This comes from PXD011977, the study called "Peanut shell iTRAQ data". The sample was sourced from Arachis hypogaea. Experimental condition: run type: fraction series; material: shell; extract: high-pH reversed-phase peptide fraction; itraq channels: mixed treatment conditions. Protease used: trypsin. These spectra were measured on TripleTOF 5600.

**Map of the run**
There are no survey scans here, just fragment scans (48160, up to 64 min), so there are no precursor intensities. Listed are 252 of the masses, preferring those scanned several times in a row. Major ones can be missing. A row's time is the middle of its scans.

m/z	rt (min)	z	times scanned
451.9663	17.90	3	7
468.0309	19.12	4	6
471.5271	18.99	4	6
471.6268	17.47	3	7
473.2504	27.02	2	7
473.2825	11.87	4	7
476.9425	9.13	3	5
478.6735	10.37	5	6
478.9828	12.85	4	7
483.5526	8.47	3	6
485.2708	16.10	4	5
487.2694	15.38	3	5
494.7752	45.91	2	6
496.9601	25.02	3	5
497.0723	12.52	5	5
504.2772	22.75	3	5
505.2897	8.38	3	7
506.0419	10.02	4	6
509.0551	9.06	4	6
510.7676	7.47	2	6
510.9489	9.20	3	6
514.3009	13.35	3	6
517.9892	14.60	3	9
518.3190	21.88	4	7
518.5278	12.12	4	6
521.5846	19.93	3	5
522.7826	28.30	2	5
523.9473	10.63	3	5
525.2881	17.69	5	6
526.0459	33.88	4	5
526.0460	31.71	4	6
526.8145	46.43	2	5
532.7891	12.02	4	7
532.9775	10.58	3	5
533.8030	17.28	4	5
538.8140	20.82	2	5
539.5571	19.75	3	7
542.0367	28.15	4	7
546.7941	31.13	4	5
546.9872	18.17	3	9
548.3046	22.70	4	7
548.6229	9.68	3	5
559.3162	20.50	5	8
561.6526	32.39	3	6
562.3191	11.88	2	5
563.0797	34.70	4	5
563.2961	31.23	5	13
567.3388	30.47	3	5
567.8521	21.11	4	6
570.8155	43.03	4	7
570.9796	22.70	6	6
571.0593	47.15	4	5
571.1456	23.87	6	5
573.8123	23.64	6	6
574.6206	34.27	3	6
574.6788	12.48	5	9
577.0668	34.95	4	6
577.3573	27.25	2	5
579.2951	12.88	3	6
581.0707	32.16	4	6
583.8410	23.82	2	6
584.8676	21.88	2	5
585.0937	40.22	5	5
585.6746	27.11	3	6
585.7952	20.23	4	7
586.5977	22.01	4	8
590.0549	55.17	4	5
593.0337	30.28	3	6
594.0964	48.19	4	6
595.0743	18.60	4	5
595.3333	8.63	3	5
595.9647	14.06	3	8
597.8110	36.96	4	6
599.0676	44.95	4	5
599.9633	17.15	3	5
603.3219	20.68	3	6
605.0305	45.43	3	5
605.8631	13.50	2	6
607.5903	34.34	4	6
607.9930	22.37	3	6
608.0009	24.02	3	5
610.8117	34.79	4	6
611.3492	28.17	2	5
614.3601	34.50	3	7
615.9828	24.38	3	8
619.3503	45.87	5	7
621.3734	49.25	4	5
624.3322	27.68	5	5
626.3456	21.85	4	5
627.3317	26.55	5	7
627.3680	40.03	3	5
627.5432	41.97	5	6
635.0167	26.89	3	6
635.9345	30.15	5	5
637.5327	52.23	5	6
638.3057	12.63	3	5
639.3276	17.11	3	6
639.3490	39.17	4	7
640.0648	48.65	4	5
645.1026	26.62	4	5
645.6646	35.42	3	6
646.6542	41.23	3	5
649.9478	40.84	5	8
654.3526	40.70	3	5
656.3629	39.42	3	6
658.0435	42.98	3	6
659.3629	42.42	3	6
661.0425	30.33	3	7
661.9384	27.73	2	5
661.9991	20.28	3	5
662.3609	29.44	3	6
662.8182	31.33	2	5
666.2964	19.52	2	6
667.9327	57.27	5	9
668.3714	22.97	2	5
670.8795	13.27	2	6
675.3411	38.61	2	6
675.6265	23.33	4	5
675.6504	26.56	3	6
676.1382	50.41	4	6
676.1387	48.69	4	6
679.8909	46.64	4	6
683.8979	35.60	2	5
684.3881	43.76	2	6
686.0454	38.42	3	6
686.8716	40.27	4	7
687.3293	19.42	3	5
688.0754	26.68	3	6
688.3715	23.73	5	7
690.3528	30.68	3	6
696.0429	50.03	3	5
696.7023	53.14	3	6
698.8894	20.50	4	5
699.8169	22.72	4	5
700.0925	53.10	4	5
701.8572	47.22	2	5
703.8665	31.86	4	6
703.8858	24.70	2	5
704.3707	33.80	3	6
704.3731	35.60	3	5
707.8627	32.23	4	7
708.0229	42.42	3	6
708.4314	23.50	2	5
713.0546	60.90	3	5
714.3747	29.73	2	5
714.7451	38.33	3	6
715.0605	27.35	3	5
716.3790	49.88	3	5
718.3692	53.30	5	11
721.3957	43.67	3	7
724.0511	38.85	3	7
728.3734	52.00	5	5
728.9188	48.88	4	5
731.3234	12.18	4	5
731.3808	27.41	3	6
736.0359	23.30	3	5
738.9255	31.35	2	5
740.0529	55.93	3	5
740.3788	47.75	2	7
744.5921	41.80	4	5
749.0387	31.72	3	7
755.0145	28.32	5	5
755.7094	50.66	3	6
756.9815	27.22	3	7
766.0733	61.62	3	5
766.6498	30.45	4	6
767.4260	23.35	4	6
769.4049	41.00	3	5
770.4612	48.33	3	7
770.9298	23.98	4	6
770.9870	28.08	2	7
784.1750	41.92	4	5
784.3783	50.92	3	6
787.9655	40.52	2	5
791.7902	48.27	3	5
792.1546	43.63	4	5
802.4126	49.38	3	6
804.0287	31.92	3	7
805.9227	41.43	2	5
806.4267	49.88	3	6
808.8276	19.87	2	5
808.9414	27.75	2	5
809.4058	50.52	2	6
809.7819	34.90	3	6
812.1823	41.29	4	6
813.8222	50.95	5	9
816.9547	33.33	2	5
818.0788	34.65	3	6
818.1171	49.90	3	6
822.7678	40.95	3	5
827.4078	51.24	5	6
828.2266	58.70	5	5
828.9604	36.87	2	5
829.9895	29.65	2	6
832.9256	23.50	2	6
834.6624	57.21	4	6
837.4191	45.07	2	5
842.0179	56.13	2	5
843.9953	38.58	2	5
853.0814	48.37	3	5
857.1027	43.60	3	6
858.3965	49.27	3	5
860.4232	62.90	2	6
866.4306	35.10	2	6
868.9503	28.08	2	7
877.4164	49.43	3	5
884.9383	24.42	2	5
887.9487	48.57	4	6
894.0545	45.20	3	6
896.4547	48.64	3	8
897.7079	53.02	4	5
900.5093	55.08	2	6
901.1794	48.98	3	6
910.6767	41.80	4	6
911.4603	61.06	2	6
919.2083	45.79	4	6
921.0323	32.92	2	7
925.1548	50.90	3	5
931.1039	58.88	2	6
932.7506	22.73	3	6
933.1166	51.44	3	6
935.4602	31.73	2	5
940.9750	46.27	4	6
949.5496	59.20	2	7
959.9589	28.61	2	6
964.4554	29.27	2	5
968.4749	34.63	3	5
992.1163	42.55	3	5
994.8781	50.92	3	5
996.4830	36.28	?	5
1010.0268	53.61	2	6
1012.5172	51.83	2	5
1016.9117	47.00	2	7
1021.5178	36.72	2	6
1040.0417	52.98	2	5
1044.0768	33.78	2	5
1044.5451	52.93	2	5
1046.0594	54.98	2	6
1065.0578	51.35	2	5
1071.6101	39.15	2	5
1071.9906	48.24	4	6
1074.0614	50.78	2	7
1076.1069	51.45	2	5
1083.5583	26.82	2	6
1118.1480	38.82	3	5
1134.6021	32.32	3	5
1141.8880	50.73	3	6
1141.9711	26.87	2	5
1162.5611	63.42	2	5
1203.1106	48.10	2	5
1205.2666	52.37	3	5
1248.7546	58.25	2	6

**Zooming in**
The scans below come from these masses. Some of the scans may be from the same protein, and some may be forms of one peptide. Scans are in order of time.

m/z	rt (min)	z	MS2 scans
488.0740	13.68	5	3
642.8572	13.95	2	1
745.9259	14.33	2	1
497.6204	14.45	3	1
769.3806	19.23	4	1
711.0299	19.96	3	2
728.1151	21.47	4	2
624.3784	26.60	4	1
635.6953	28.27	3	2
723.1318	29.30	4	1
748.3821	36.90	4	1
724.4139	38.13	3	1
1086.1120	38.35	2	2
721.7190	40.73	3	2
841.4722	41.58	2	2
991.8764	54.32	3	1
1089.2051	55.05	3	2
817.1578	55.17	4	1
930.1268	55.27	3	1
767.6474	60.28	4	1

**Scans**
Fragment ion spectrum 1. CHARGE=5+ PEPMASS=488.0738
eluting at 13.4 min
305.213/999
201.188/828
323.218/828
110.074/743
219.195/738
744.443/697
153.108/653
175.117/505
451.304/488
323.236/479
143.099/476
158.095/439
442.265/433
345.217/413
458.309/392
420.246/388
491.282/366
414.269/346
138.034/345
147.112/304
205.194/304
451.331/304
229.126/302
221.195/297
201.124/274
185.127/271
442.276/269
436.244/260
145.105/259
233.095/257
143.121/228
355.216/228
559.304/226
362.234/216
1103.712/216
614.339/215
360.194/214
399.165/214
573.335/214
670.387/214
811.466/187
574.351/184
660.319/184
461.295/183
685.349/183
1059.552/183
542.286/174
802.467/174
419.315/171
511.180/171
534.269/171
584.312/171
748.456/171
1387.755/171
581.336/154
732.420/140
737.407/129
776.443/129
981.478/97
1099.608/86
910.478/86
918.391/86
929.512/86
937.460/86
Proposed peptide: no peptide assigned

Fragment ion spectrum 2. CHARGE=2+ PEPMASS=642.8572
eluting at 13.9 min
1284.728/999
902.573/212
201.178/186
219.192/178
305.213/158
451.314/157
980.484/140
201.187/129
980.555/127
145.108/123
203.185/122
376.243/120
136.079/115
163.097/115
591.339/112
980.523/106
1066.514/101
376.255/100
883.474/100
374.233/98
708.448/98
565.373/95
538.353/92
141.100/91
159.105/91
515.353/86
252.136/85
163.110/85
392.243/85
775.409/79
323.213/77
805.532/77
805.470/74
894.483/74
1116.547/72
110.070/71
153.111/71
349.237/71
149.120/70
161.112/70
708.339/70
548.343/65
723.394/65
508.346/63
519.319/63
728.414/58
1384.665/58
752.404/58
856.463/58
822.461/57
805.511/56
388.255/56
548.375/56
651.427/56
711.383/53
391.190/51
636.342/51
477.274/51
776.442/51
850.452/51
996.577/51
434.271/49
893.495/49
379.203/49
Proposed peptide: (+304.21)-SAVSYALNR
Estimated confidence: 90%
Other possibilities: none close
Protein: Vesicle-fusing ATPase (Ahy_B03g063224, A0A444ZWR3)
Labelled peaks: 305.213: intact tag | 392.243: b1 | 636.342: y5 | 822.461: y7 | 883.474: b6 | 893.495: y8 | 996.577: b7 | 1284.728: parent

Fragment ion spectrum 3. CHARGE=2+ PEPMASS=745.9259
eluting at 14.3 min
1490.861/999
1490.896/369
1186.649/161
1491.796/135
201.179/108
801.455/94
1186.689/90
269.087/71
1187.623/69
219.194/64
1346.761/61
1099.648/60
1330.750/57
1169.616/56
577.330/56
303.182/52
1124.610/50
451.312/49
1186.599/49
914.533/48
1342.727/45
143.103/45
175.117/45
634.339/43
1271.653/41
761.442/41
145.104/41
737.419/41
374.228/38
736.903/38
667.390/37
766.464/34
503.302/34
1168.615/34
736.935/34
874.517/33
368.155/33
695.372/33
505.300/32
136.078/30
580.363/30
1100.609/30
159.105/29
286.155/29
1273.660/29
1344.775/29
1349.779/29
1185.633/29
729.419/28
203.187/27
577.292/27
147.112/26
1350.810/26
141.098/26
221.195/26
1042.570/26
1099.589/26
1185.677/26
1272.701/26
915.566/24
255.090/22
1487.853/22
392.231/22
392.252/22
Proposed peptide: (+304.21)-SGQIALNSIQR
Estimated confidence: 90%
Other possibilities: none close
Protein: Vesicle-fusing ATPase (Ahy_B03g063224, A0A444ZWR3)
Labelled peaks: 175.117: y1 | 286.155: y2-NH3 | 303.182: y2 | 392.231: y7-H2O^2 | 392.252: b1 | 503.302: y4 | 577.330: b3 | 736.935: parent-H2O^2 | 737.419: parent-NH3^2 | 761.442: b5 | 801.455: y7 | 874.517: b6 | 914.533: y8 | 1490.861: parent

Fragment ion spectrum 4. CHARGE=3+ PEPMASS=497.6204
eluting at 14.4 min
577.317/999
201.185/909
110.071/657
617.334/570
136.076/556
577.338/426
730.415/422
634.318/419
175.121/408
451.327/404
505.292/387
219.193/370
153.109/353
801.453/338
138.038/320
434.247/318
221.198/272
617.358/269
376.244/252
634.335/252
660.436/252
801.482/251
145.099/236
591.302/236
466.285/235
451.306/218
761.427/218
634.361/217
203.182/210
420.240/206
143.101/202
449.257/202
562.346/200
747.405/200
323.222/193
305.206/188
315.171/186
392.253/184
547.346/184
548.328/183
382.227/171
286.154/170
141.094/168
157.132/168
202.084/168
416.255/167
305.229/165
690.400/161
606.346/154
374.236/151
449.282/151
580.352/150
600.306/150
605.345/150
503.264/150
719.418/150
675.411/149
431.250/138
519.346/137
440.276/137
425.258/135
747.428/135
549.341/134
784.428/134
The same neutral mass as scan 3, in a different charge state and at about the same time. Recurring here: that scan's b3, b5, y1 and y7.
Proposed peptide: (+304.21)-SGQIALNSIQR
Estimated confidence: 99%
Other possibilities: none close
Protein: Vesicle-fusing ATPase (Ahy_B03g063224, A0A444ZWR3)
Labelled peaks: 175.121: y1 | 286.154: y2-NH3 | 416.255: y3 | 431.250: b2-H2O | 449.257: y8-NH3^2 | 549.341: a3 | 577.317: b3 | 600.306: y5-NH3 | 617.334: y5 | 690.400: b4 | 730.415: y6 | 761.427: b5 | 784.428: y7-NH3 | 801.453: y7

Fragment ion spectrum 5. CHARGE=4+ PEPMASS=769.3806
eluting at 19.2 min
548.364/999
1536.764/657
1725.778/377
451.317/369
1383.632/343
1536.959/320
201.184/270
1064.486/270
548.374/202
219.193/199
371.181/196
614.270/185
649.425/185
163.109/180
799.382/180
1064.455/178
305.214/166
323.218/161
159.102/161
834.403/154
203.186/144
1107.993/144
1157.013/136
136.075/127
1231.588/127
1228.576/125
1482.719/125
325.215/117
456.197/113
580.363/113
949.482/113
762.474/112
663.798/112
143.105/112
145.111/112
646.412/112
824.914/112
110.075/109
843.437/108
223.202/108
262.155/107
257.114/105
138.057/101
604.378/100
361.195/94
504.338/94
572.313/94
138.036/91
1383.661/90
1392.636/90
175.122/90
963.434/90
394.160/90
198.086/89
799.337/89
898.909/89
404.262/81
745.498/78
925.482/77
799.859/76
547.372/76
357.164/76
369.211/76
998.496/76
Proposed peptide: (+304.21)-REEDDDYVGVDAGAGASSDVLTPK(+304.21)
Estimated confidence: 99%
Other possibilities: none close
Protein: ENTH domain-containing protein (Ahy_A04g021558, A0A445DKQ0)
Labelled peaks: 136.075: Imm-Y | 305.214: intact tag | 325.215: y3^2 | 451.317: y1 | 548.374: y2 | 614.270: b7^2 | 649.425: y3 | 663.798: b8^2 | 799.382: b11^2 | 898.909: b14^2 | 1064.486: b6 | 1157.013: b20^2 | 1383.632: b9 | 1482.719: b10 | 1725.778: b13

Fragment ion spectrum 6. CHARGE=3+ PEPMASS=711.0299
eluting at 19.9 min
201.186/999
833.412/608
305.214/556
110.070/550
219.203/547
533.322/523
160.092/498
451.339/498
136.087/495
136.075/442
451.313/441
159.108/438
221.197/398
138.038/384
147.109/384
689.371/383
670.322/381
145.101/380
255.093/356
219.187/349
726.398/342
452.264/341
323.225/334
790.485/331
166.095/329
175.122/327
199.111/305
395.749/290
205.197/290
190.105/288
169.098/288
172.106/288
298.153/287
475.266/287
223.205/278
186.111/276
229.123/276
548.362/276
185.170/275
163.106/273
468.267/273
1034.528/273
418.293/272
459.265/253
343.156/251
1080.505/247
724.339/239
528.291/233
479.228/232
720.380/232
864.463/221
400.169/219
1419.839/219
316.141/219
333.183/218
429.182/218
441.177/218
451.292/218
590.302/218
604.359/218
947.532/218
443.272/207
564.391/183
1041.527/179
Proposed peptide: (+304.21)-LDADNYETDPELK(+304.21)
Estimated confidence: 90%
Other possibilities: none close
Protein: Acireductone dioxygenase (Ahy_B09g100162, A0A444XVW9)
Labelled peaks: 136.075: Imm-Y | 395.749: y4^2 | 418.293: b1 | 451.313: y1 | 533.322: b2 | 564.391: y2 | 604.359: b3 | 790.485: y4 | 833.412: b5

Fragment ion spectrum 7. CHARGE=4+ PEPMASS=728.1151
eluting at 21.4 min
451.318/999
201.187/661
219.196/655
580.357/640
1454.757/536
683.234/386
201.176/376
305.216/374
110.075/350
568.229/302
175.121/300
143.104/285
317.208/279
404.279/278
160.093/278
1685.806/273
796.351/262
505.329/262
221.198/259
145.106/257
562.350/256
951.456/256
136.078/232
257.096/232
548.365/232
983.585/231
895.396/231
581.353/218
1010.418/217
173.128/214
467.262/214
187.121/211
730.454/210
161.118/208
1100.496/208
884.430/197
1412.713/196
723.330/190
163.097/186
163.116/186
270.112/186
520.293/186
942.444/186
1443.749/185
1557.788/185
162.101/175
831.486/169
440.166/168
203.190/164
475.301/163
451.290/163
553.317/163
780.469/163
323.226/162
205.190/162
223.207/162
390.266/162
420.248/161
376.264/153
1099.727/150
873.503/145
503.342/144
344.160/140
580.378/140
Proposed peptide: (+42.01)-MEHQDLVDK(+304.21)NEESVESIEK(+304.21)
Estimated confidence: 99%
Other possibilities: none close
Protein: DEP domain-containing protein (Ahy_A08g038358, A0A445BT99)
Labelled peaks: 440.166: b3 | 451.318: y1 | 562.350: y2-H2O | 568.229: b4 | 580.357: y2 | 683.234: b5 | 780.469: y4 | 895.396: b7 | 942.444: b13-H2O^2 | 951.456: b13^2 | 1010.418: b8 | 1100.496: b16-NH3^2 | 1685.806: b11

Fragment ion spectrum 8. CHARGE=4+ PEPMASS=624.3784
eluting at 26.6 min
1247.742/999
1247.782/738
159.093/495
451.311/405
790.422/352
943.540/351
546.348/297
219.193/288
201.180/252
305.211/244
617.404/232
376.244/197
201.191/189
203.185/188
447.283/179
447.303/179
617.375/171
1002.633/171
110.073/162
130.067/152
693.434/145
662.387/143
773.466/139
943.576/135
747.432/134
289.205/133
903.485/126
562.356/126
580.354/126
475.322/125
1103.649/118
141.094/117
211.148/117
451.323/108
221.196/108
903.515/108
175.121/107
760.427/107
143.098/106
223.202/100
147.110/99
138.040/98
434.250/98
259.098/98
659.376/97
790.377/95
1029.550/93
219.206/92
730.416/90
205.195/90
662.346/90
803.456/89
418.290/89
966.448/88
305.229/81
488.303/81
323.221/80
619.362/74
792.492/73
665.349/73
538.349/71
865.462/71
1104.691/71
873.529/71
Proposed peptide: (+304.21)-AAVAWEAGK(+304.21)PLVIEK(+304.21)
Estimated confidence: 99%
Other possibilities: none close
Protein: Alcohol dehydrogenase 1 (Ahy_B02g060631, A0A445AIW1)
Labelled peaks: 159.093: Imm-W | 305.211: intact tag | 376.244: b1 | 447.283: b2 | 451.323: y1 | 546.348: b3 | 562.356: y2-H2O | 580.354: y2 | 617.375: b4 | 693.434: y3 | 792.492: y4 | 803.456: b5 | 1002.633: y6 | 1247.742: parent^2

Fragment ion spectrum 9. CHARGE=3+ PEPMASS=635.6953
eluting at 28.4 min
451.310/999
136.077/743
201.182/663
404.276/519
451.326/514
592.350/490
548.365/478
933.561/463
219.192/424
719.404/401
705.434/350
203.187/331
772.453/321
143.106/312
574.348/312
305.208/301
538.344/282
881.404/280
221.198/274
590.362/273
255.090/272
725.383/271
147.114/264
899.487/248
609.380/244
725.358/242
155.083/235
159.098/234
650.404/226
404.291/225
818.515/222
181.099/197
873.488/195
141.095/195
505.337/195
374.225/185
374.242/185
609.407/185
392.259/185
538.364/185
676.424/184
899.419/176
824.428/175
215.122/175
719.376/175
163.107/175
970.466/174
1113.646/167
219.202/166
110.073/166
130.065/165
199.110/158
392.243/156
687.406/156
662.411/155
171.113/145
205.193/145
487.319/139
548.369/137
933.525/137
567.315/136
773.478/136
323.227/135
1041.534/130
Proposed peptide: none found

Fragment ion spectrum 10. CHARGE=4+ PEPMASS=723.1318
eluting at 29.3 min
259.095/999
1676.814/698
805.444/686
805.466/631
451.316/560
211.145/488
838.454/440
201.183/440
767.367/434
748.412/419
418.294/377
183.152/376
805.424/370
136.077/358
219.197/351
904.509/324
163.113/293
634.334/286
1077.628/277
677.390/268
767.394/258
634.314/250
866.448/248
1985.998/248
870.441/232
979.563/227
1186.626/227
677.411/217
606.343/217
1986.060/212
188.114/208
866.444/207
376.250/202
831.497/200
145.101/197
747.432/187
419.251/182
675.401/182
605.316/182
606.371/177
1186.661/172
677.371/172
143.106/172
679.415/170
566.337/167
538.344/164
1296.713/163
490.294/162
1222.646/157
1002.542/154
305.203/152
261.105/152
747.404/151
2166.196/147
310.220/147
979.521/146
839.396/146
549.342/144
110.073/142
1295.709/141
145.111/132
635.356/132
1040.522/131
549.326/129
Proposed peptide: (+304.21)-IMGAAGVPLVPGYHGNEQDIDK(+304.21)
Estimated confidence: 90%
Other possibilities: none close
Protein: Methylcrotonoyl-CoA carboxylase subunit alpha (Ahy_A02g008765, A0A445EFE9)
Labelled peaks: 110.073: Imm-H | 136.077: Imm-Y | 418.294: b1 | 451.316: y1 | 549.326: y2-NH3 | 549.342: b2 | 566.337: y2 | 606.371: b3 | 677.390: b4 | 679.415: y3 | 805.444: b6 | 904.509: b7 | 1222.646: y8 | 1676.814: y12 | 1985.998: y15

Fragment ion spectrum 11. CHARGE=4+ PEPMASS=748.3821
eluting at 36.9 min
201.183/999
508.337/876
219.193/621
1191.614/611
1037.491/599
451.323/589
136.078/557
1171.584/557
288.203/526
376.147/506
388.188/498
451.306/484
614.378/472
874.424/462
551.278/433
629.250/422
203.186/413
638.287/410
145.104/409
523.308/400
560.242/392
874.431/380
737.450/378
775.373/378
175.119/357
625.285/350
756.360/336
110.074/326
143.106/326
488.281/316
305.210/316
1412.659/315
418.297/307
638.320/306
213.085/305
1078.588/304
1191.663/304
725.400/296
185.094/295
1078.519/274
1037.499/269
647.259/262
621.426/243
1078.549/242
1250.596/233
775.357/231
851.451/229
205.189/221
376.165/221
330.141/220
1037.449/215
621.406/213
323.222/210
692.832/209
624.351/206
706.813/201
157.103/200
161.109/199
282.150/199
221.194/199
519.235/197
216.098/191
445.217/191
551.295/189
Proposed peptide: (+304.21)-MDSHVYPDYVVPPSYDSLLGK(+304.21)
Estimated confidence: 99%
Other possibilities: none close
Protein: biotin carboxylase (Ahy_A03g013369, A0A445DVB4)
Labelled peaks: 110.074: Imm-H | 136.078: Imm-Y | 305.210: intact tag | 376.147: int. YPD | 388.188: b4^2 | 451.323: y1 | 508.337: y2 | 551.278: b2 | 621.426: y3 | 625.285: b8^2 | 638.320: b3 | 706.813: b9^2 | 756.360: b10^2 | 775.373: b4 | 874.431: b5 | 1037.499: b6 | 1412.659: b9

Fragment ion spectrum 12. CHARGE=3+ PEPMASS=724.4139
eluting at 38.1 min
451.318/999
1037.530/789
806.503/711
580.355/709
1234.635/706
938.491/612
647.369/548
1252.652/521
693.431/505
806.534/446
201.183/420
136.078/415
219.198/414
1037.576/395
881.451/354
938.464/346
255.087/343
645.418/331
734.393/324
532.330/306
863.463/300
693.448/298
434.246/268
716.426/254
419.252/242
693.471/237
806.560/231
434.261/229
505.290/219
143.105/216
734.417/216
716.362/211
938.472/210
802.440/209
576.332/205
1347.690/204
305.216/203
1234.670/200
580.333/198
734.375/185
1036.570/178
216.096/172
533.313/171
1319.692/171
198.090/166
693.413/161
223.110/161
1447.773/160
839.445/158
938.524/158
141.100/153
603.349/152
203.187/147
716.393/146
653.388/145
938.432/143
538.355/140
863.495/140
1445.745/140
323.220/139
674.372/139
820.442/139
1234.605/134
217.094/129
Proposed peptide: (+304.21)-EAAASFGVNTILLEK(+304.21)
Estimated confidence: 99%
Other possibilities: none close
Protein: Methylcrotonoyl-CoA carboxylase subunit alpha (Ahy_A02g008765, A0A445EFE9)
Labelled peaks: 305.216: intact tag | 434.261: b1 | 451.318: y1 | 505.290: b2 | 576.332: b3 | 580.355: y2 | 647.369: b4 | 693.448: y3 | 716.393: b5-H2O | 734.393: b5 | 806.534: y4 | 863.463: b6-H2O | 938.491: b7 | 1037.576: b8 | 1234.635: b10-H2O | 1252.652: b10

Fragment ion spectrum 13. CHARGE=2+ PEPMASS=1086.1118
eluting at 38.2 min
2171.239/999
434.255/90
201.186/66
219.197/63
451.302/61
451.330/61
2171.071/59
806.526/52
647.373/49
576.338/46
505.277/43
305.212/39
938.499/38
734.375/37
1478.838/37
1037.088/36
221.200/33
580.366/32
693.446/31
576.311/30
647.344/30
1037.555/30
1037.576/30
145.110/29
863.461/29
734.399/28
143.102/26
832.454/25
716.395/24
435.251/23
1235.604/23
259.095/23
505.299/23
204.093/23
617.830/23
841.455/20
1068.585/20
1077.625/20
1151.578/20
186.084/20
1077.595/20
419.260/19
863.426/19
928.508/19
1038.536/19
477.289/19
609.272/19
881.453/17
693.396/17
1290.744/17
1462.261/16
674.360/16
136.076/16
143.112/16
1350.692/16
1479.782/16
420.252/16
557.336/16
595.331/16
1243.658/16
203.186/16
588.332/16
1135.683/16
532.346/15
The same neutral mass as scan 12, in a different charge state and at about the same time. Shared peaks include that scan's b3, b4, b5, b7, b8, y2, y3 and y4.
Proposed peptide: (+304.21)-EAAASFGVNTILLEK(+304.21)
Estimated confidence: 99%
Other possibilities: none close
Protein: Methylcrotonoyl-CoA carboxylase subunit alpha (Ahy_A02g008765, A0A445EFE9)
Labelled peaks: 305.212: intact tag | 434.255: b1 | 477.289: a2 | 505.299: b2 | 576.338: b3 | 580.366: y2 | 647.373: b4 | 693.446: y3 | 716.395: b5-H2O | 734.399: b5 | 806.526: y4 | 863.461: b6-H2O | 881.453: b6 | 938.499: b7 | 1037.555: b8 | 1077.625: parent-NH3^2 | 1151.578: b9 | 1235.604: b10-NH3 | 1478.838: b12

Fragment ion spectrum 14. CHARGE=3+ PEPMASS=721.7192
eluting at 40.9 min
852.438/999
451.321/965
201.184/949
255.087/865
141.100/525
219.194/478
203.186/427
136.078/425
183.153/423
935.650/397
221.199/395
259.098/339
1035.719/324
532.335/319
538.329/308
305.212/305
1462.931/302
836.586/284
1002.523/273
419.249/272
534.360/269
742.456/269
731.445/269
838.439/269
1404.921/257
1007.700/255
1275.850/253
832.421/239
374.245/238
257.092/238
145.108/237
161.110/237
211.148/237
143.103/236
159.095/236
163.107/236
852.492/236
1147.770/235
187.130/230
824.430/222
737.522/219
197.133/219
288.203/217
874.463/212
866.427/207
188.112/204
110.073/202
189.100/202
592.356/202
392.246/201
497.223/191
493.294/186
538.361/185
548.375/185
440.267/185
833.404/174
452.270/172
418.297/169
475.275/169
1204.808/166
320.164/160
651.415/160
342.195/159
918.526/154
Proposed peptide: (+304.21)-STVEMPLVEMGFSK(+304.21)
Estimated confidence: 99%
Other possibilities: none close
Protein: Diphthine--ammonia ligase (Ahy_A06g029093, A0A445CSF3)
Labelled peaks: 305.212: intact tag | 392.246: b1 | 451.321: y1 | 475.275: b2-H2O | 493.294: b2 | 538.361: y2 | 592.356: b3 | 852.438: b5 | 1002.523: y6

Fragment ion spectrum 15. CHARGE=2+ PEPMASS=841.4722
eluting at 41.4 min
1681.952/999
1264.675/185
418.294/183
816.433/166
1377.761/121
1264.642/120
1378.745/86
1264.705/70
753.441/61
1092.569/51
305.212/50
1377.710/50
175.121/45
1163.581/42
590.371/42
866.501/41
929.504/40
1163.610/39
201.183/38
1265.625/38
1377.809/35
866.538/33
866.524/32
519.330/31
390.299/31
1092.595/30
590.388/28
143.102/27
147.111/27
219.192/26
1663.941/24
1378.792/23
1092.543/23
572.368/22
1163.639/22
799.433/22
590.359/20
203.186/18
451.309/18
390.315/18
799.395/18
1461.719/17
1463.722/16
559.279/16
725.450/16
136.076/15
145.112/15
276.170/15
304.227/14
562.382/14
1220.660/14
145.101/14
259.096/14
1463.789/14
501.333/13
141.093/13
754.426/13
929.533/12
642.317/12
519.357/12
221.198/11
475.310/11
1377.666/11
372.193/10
Proposed peptide: (+304.21)-ITAYLPSGGPFVR
Estimated confidence: 99%
Other possibilities: none close
Protein: biotin carboxylase (Ahy_A03g013369, A0A445DVB4)
Labelled peaks: 136.076: Imm-Y | 175.121: y1 | 305.212: intact tag | 390.299: a1 | 418.294: b1 | 501.333: b2-H2O | 562.382: a3 | 572.368: b3-H2O | 590.388: b3 | 725.450: a4 | 753.441: b4 | 799.395: y8-NH3 | 816.433: y8 | 866.524: b5 | 929.533: y9 | 1092.595: y10 | 1163.610: y11 | 1264.675: y12 | 1681.952: parent

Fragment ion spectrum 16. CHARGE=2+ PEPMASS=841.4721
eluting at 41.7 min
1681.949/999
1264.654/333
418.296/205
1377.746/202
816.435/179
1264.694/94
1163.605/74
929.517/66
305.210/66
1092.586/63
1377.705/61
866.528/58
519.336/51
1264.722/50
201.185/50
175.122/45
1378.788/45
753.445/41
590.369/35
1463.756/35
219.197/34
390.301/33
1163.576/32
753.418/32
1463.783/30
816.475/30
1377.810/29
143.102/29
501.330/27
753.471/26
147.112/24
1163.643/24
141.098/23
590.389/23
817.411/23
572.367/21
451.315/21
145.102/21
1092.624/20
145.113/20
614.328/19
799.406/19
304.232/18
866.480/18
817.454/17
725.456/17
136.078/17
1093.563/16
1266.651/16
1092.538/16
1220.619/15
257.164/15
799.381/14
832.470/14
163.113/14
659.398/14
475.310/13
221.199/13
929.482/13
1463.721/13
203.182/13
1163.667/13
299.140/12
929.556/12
The same precursor as scan 15 and at about the same time. Shared peaks include that scan's b4, b5, y1, y8, y9, y10, y11 and y12.
Proposed peptide: (+304.21)-ITAYLPSGGPFVR
Estimated confidence: 99%
Other possibilities: none close
Protein: biotin carboxylase (Ahy_A03g013369, A0A445DVB4)
Labelled peaks: 136.078: Imm-Y | 175.122: y1 | 257.164: y2-NH3 | 305.210: intact tag | 390.301: a1 | 418.296: b1 | 501.330: b2-H2O | 519.336: b2 | 572.367: b3-H2O | 590.389: b3 | 753.445: b4 | 799.406: y8-NH3 | 816.435: y8 | 832.470: parent-H2O^2 | 866.528: b5 | 929.517: y9 | 1092.586: y10 | 1163.605: y11 | 1264.654: y12 | 1681.949: parent

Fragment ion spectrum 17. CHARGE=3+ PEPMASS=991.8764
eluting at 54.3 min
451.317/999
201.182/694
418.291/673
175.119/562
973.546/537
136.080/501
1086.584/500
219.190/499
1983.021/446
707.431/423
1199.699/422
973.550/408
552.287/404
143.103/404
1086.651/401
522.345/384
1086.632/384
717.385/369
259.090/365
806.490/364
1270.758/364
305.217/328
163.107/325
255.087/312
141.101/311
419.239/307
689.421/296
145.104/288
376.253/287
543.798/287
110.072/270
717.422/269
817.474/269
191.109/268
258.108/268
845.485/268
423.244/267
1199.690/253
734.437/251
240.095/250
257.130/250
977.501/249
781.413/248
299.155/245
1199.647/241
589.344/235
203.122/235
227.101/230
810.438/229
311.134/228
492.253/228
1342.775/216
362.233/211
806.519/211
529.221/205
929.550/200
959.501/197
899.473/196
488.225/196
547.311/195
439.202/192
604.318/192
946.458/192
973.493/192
Proposed peptide: (+304.21)-GQGGIQQLLAAEQEAQQIVNAAK(+304.21)
Estimated confidence: 99%
Other possibilities: none close
Protein: V-type proton ATPase subunit G (Ahy_B06g082336, A0A444YNC5)
Labelled peaks: 362.233: b1 | 451.317: y1 | 547.311: b3 | 689.421: y4-H2O | 707.431: y4 | 717.422: b5 | 806.490: y5 | 845.485: b6 | 973.546: b7 | 1086.632: b8 | 1199.699: b9 | 1270.758: b10

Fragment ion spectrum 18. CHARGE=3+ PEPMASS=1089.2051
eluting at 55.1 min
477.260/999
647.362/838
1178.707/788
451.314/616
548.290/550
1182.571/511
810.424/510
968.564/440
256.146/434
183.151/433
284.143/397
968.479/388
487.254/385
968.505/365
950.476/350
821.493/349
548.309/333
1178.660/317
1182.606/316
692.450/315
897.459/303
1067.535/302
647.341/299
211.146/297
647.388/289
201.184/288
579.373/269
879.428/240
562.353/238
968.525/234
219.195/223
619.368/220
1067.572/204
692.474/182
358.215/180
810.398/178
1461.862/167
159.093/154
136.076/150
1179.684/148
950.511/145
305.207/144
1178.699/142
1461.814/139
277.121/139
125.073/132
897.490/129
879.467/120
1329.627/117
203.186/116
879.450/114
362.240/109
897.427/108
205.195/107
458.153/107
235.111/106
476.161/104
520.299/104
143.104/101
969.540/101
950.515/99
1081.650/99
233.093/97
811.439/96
Proposed peptide: (+304.21)-GDAVYSAVDFSTGDDPWPIFELQK(+304.21)
Estimated confidence: 99%
Other possibilities: none close
Protein: Beta-galactosidase (Ahy_A08g038958, A0A445BUV0)
Labelled peaks: 136.076: Imm-Y | 159.093: Imm-W | 362.240: b1 | 451.314: y1 | 477.260: b2 | 487.254: int. PIFE | 520.299: a3 | 548.290: b3 | 562.353: y2-NH3 | 579.373: y2 | 619.368: a4 | 647.362: b4 | 692.450: y3 | 810.424: b5 | 821.493: y4 | 879.450: b6-H2O | 897.459: b6 | 950.476: b7-H2O | 968.505: b7 | 968.564: y5 | 1067.572: b8 | 1081.650: y6 | 1178.707: y7 | 1182.606: b9 | 1461.862: y9

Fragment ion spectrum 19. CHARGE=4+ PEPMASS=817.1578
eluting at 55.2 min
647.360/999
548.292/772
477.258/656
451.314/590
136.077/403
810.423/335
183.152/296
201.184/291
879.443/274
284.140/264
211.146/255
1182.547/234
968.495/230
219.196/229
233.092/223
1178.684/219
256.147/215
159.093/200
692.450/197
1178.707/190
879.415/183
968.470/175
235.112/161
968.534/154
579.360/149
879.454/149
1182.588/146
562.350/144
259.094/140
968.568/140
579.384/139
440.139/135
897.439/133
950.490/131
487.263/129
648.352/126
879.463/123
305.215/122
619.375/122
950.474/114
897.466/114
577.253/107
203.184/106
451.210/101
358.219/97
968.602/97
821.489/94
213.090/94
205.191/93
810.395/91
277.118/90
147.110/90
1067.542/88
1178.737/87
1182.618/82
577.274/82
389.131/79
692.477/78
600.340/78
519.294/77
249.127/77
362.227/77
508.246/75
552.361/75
The same neutral mass as scan 18, in a different charge state and at about the same time. The peaks in common include that scan's b7, b9, y1, y2, y3, y4, y5 and y7.
Proposed peptide: (+304.21)-GDAVYSAVDFSTGDDPWPIFELQK(+304.21)
Estimated confidence: 99%
Other possibilities: none close
Protein: Beta-galactosidase (Ahy_A08g038958, A0A445BUV0)
Labelled peaks: 136.077: Imm-Y | 159.093: Imm-W | 277.118: int. FE | 362.227: b1 | 451.314: y1 | 477.258: b2 | 548.292: b3 | 562.350: y2-NH3 | 579.384: y2 | 647.360: b4 | 692.450: y3 | 810.423: b5 | 821.489: y4 | 879.454: b6-H2O | 897.466: b6 | 950.490: b7-H2O | 968.495: b7 | 968.568: y5 | 1067.542: b8 | 1178.707: y7 | 1182.588: b9

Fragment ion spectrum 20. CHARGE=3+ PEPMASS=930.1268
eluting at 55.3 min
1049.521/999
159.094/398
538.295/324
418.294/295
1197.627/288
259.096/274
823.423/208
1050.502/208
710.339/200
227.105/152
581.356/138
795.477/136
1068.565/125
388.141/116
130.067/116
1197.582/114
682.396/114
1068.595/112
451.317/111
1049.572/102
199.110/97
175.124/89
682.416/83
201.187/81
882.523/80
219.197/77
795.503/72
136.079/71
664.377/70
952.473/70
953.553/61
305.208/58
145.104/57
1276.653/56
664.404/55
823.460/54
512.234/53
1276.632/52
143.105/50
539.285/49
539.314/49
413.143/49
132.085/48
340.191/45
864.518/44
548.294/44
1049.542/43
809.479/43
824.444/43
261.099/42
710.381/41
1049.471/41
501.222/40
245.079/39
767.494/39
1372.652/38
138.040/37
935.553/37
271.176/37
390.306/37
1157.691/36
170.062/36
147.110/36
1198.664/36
Proposed peptide: (+304.21)-LYTLSADEWENIPEIGDYSLR
Estimated confidence: 99%
Other possibilities: none close
Protein: Ubiquitin-like domain-containing protein (Ahy_A03g011105, A0A445DPL4)
Labelled peaks: 136.079: Imm-Y | 159.094: Imm-W | 271.176: y2-NH3 | 390.306: a1 | 418.294: b1 | 512.234: int. PEIGD | 538.295: y4 | 581.356: b2 | 664.404: b3-H2O | 682.416: b3 | 710.339: y6 | 767.494: a4 | 795.503: b4 | 823.423: y7 | 864.518: b5-H2O | 882.523: b5 | 935.553: b6-H2O | 952.473: y8 | 953.553: b6 | 1049.521: y9 | 1068.595: b7 | 1197.627: b8 | 1276.653: y11

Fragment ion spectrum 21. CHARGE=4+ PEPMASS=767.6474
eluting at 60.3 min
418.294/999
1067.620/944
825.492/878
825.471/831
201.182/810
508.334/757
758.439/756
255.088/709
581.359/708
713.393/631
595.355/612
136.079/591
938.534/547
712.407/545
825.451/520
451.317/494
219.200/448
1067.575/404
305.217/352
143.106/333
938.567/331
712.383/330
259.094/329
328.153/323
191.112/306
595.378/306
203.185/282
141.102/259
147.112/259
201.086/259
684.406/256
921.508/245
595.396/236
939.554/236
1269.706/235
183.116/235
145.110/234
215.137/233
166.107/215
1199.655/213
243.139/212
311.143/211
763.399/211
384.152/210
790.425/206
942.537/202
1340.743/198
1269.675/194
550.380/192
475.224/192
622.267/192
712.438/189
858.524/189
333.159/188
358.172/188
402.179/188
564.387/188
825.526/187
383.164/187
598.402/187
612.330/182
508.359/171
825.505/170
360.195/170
Proposed peptide: (+304.21)-LYMLIEMAAQGAQGGSAEAIYSGK(+304.21)
Estimated confidence: 99%
Other possibilities: none close
Protein: Vesicle-fusing ATPase (Ahy_B03g063224, A0A444ZWR3)
Labelled peaks: 136.079: Imm-Y | 402.179: int. MAAQ | 418.294: b1 | 451.317: y1 | 508.334: y2 | 581.359: b2 | 595.378: y3 | 684.406: a3 | 712.407: b3 | 758.439: y4 | 763.399: parent-NH3^4 | 825.492: b4 | 938.567: b5 | 1067.620: b6 | 1269.675: b8 | 1340.743: b9

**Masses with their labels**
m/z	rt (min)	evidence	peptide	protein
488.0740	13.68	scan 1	unassigned	-
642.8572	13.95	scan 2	(+304.21)-SAVSYALNR	Vesicle-fusing ATPase (A0A444ZWR3)
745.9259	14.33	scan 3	(+304.21)-SGQIALNSIQR	Vesicle-fusing ATPase (A0A444ZWR3)
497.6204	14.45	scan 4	(+304.21)-SGQIALNSIQR	Vesicle-fusing ATPase (A0A444ZWR3)
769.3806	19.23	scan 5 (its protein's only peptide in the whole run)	(+304.21)-REEDDDYVGVDAGAGASSDVLTPK(+304.21)	ENTH domain-containing protein (A0A445DKQ0) (rests on one peptide)
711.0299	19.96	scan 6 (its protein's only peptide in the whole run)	(+304.21)-LDADNYETDPELK(+304.21)	Acireductone dioxygenase (A0A444XVW9) (rests on one peptide)
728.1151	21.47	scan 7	(+42.01)-MEHQDLVDK(+304.21)NEESVESIEK(+304.21)	DEP domain-containing protein (A0A445BT99)
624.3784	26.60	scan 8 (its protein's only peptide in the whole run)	(+304.21)-AAVAWEAGK(+304.21)PLVIEK(+304.21)	Alcohol dehydrogenase 1 (A0A445AIW1) (rests on one peptide)
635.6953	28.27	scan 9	unassigned	-
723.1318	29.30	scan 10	(+304.21)-IMGAAGVPLVPGYHGNEQDIDK(+304.21)	Methylcrotonoyl-CoA carboxylase subunit alpha (A0A445EFE9)
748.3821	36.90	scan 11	(+304.21)-MDSHVYPDYVVPPSYDSLLGK(+304.21)	biotin carboxylase (A0A445DVB4)
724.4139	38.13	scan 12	(+304.21)-EAAASFGVNTILLEK(+304.21)	Methylcrotonoyl-CoA carboxylase subunit alpha (A0A445EFE9)
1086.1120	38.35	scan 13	(+304.21)-EAAASFGVNTILLEK(+304.21)	Methylcrotonoyl-CoA carboxylase subunit alpha (A0A445EFE9)
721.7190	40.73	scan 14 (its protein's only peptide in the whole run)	(+304.21)-STVEMPLVEMGFSK(+304.21)	Diphthine--ammonia ligase (A0A445CSF3) (rests on one peptide)
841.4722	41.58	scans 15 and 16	(+304.21)-ITAYLPSGGPFVR	biotin carboxylase (A0A445DVB4)
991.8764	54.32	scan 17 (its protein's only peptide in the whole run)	(+304.21)-GQGGIQQLLAAEQEAQQIVNAAK(+304.21)	V-type proton ATPase subunit G (A0A444YNC5) (rests on one peptide)
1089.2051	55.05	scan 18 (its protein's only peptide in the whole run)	(+304.21)-GDAVYSAVDFSTGDDPWPIFELQK(+304.21)	Beta-galactosidase (A0A445BUV0) (rests on one peptide)
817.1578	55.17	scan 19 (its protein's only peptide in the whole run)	(+304.21)-GDAVYSAVDFSTGDDPWPIFELQK(+304.21)	Beta-galactosidase (A0A445BUV0) (rests on one peptide)
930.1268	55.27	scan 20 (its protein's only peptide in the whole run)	(+304.21)-LYTLSADEWENIPEIGDYSLR	Ubiquitin-like domain-containing protein (A0A445DPL4) (rests on one peptide)
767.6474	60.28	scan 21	(+304.21)-LYMLIEMAAQGAQGGSAEAIYSGK(+304.21)	Vesicle-fusing ATPase (A0A444ZWR3)

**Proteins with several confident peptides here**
- Scans 2, 3, 4 and 21: 3 peptides of Vesicle-fusing ATPase (Ahy_B03g063224, A0A444ZWR3). These scans cover residues 75-85, 453-461 and 708-731 of its 748 residues.
- Scans 10, 12 and 13: 2 peptides of Methylcrotonoyl-CoA carboxylase subunit alpha (Ahy_A02g008765, A0A445EFE9). These scans cover residues 172-193 and 237-251 of its 746 residues.
- Scans 11, 15 and 16: 2 peptides of biotin carboxylase (Ahy_A03g013369, A0A445DVB4). These scans cover residues 522-555 of its 637 residues.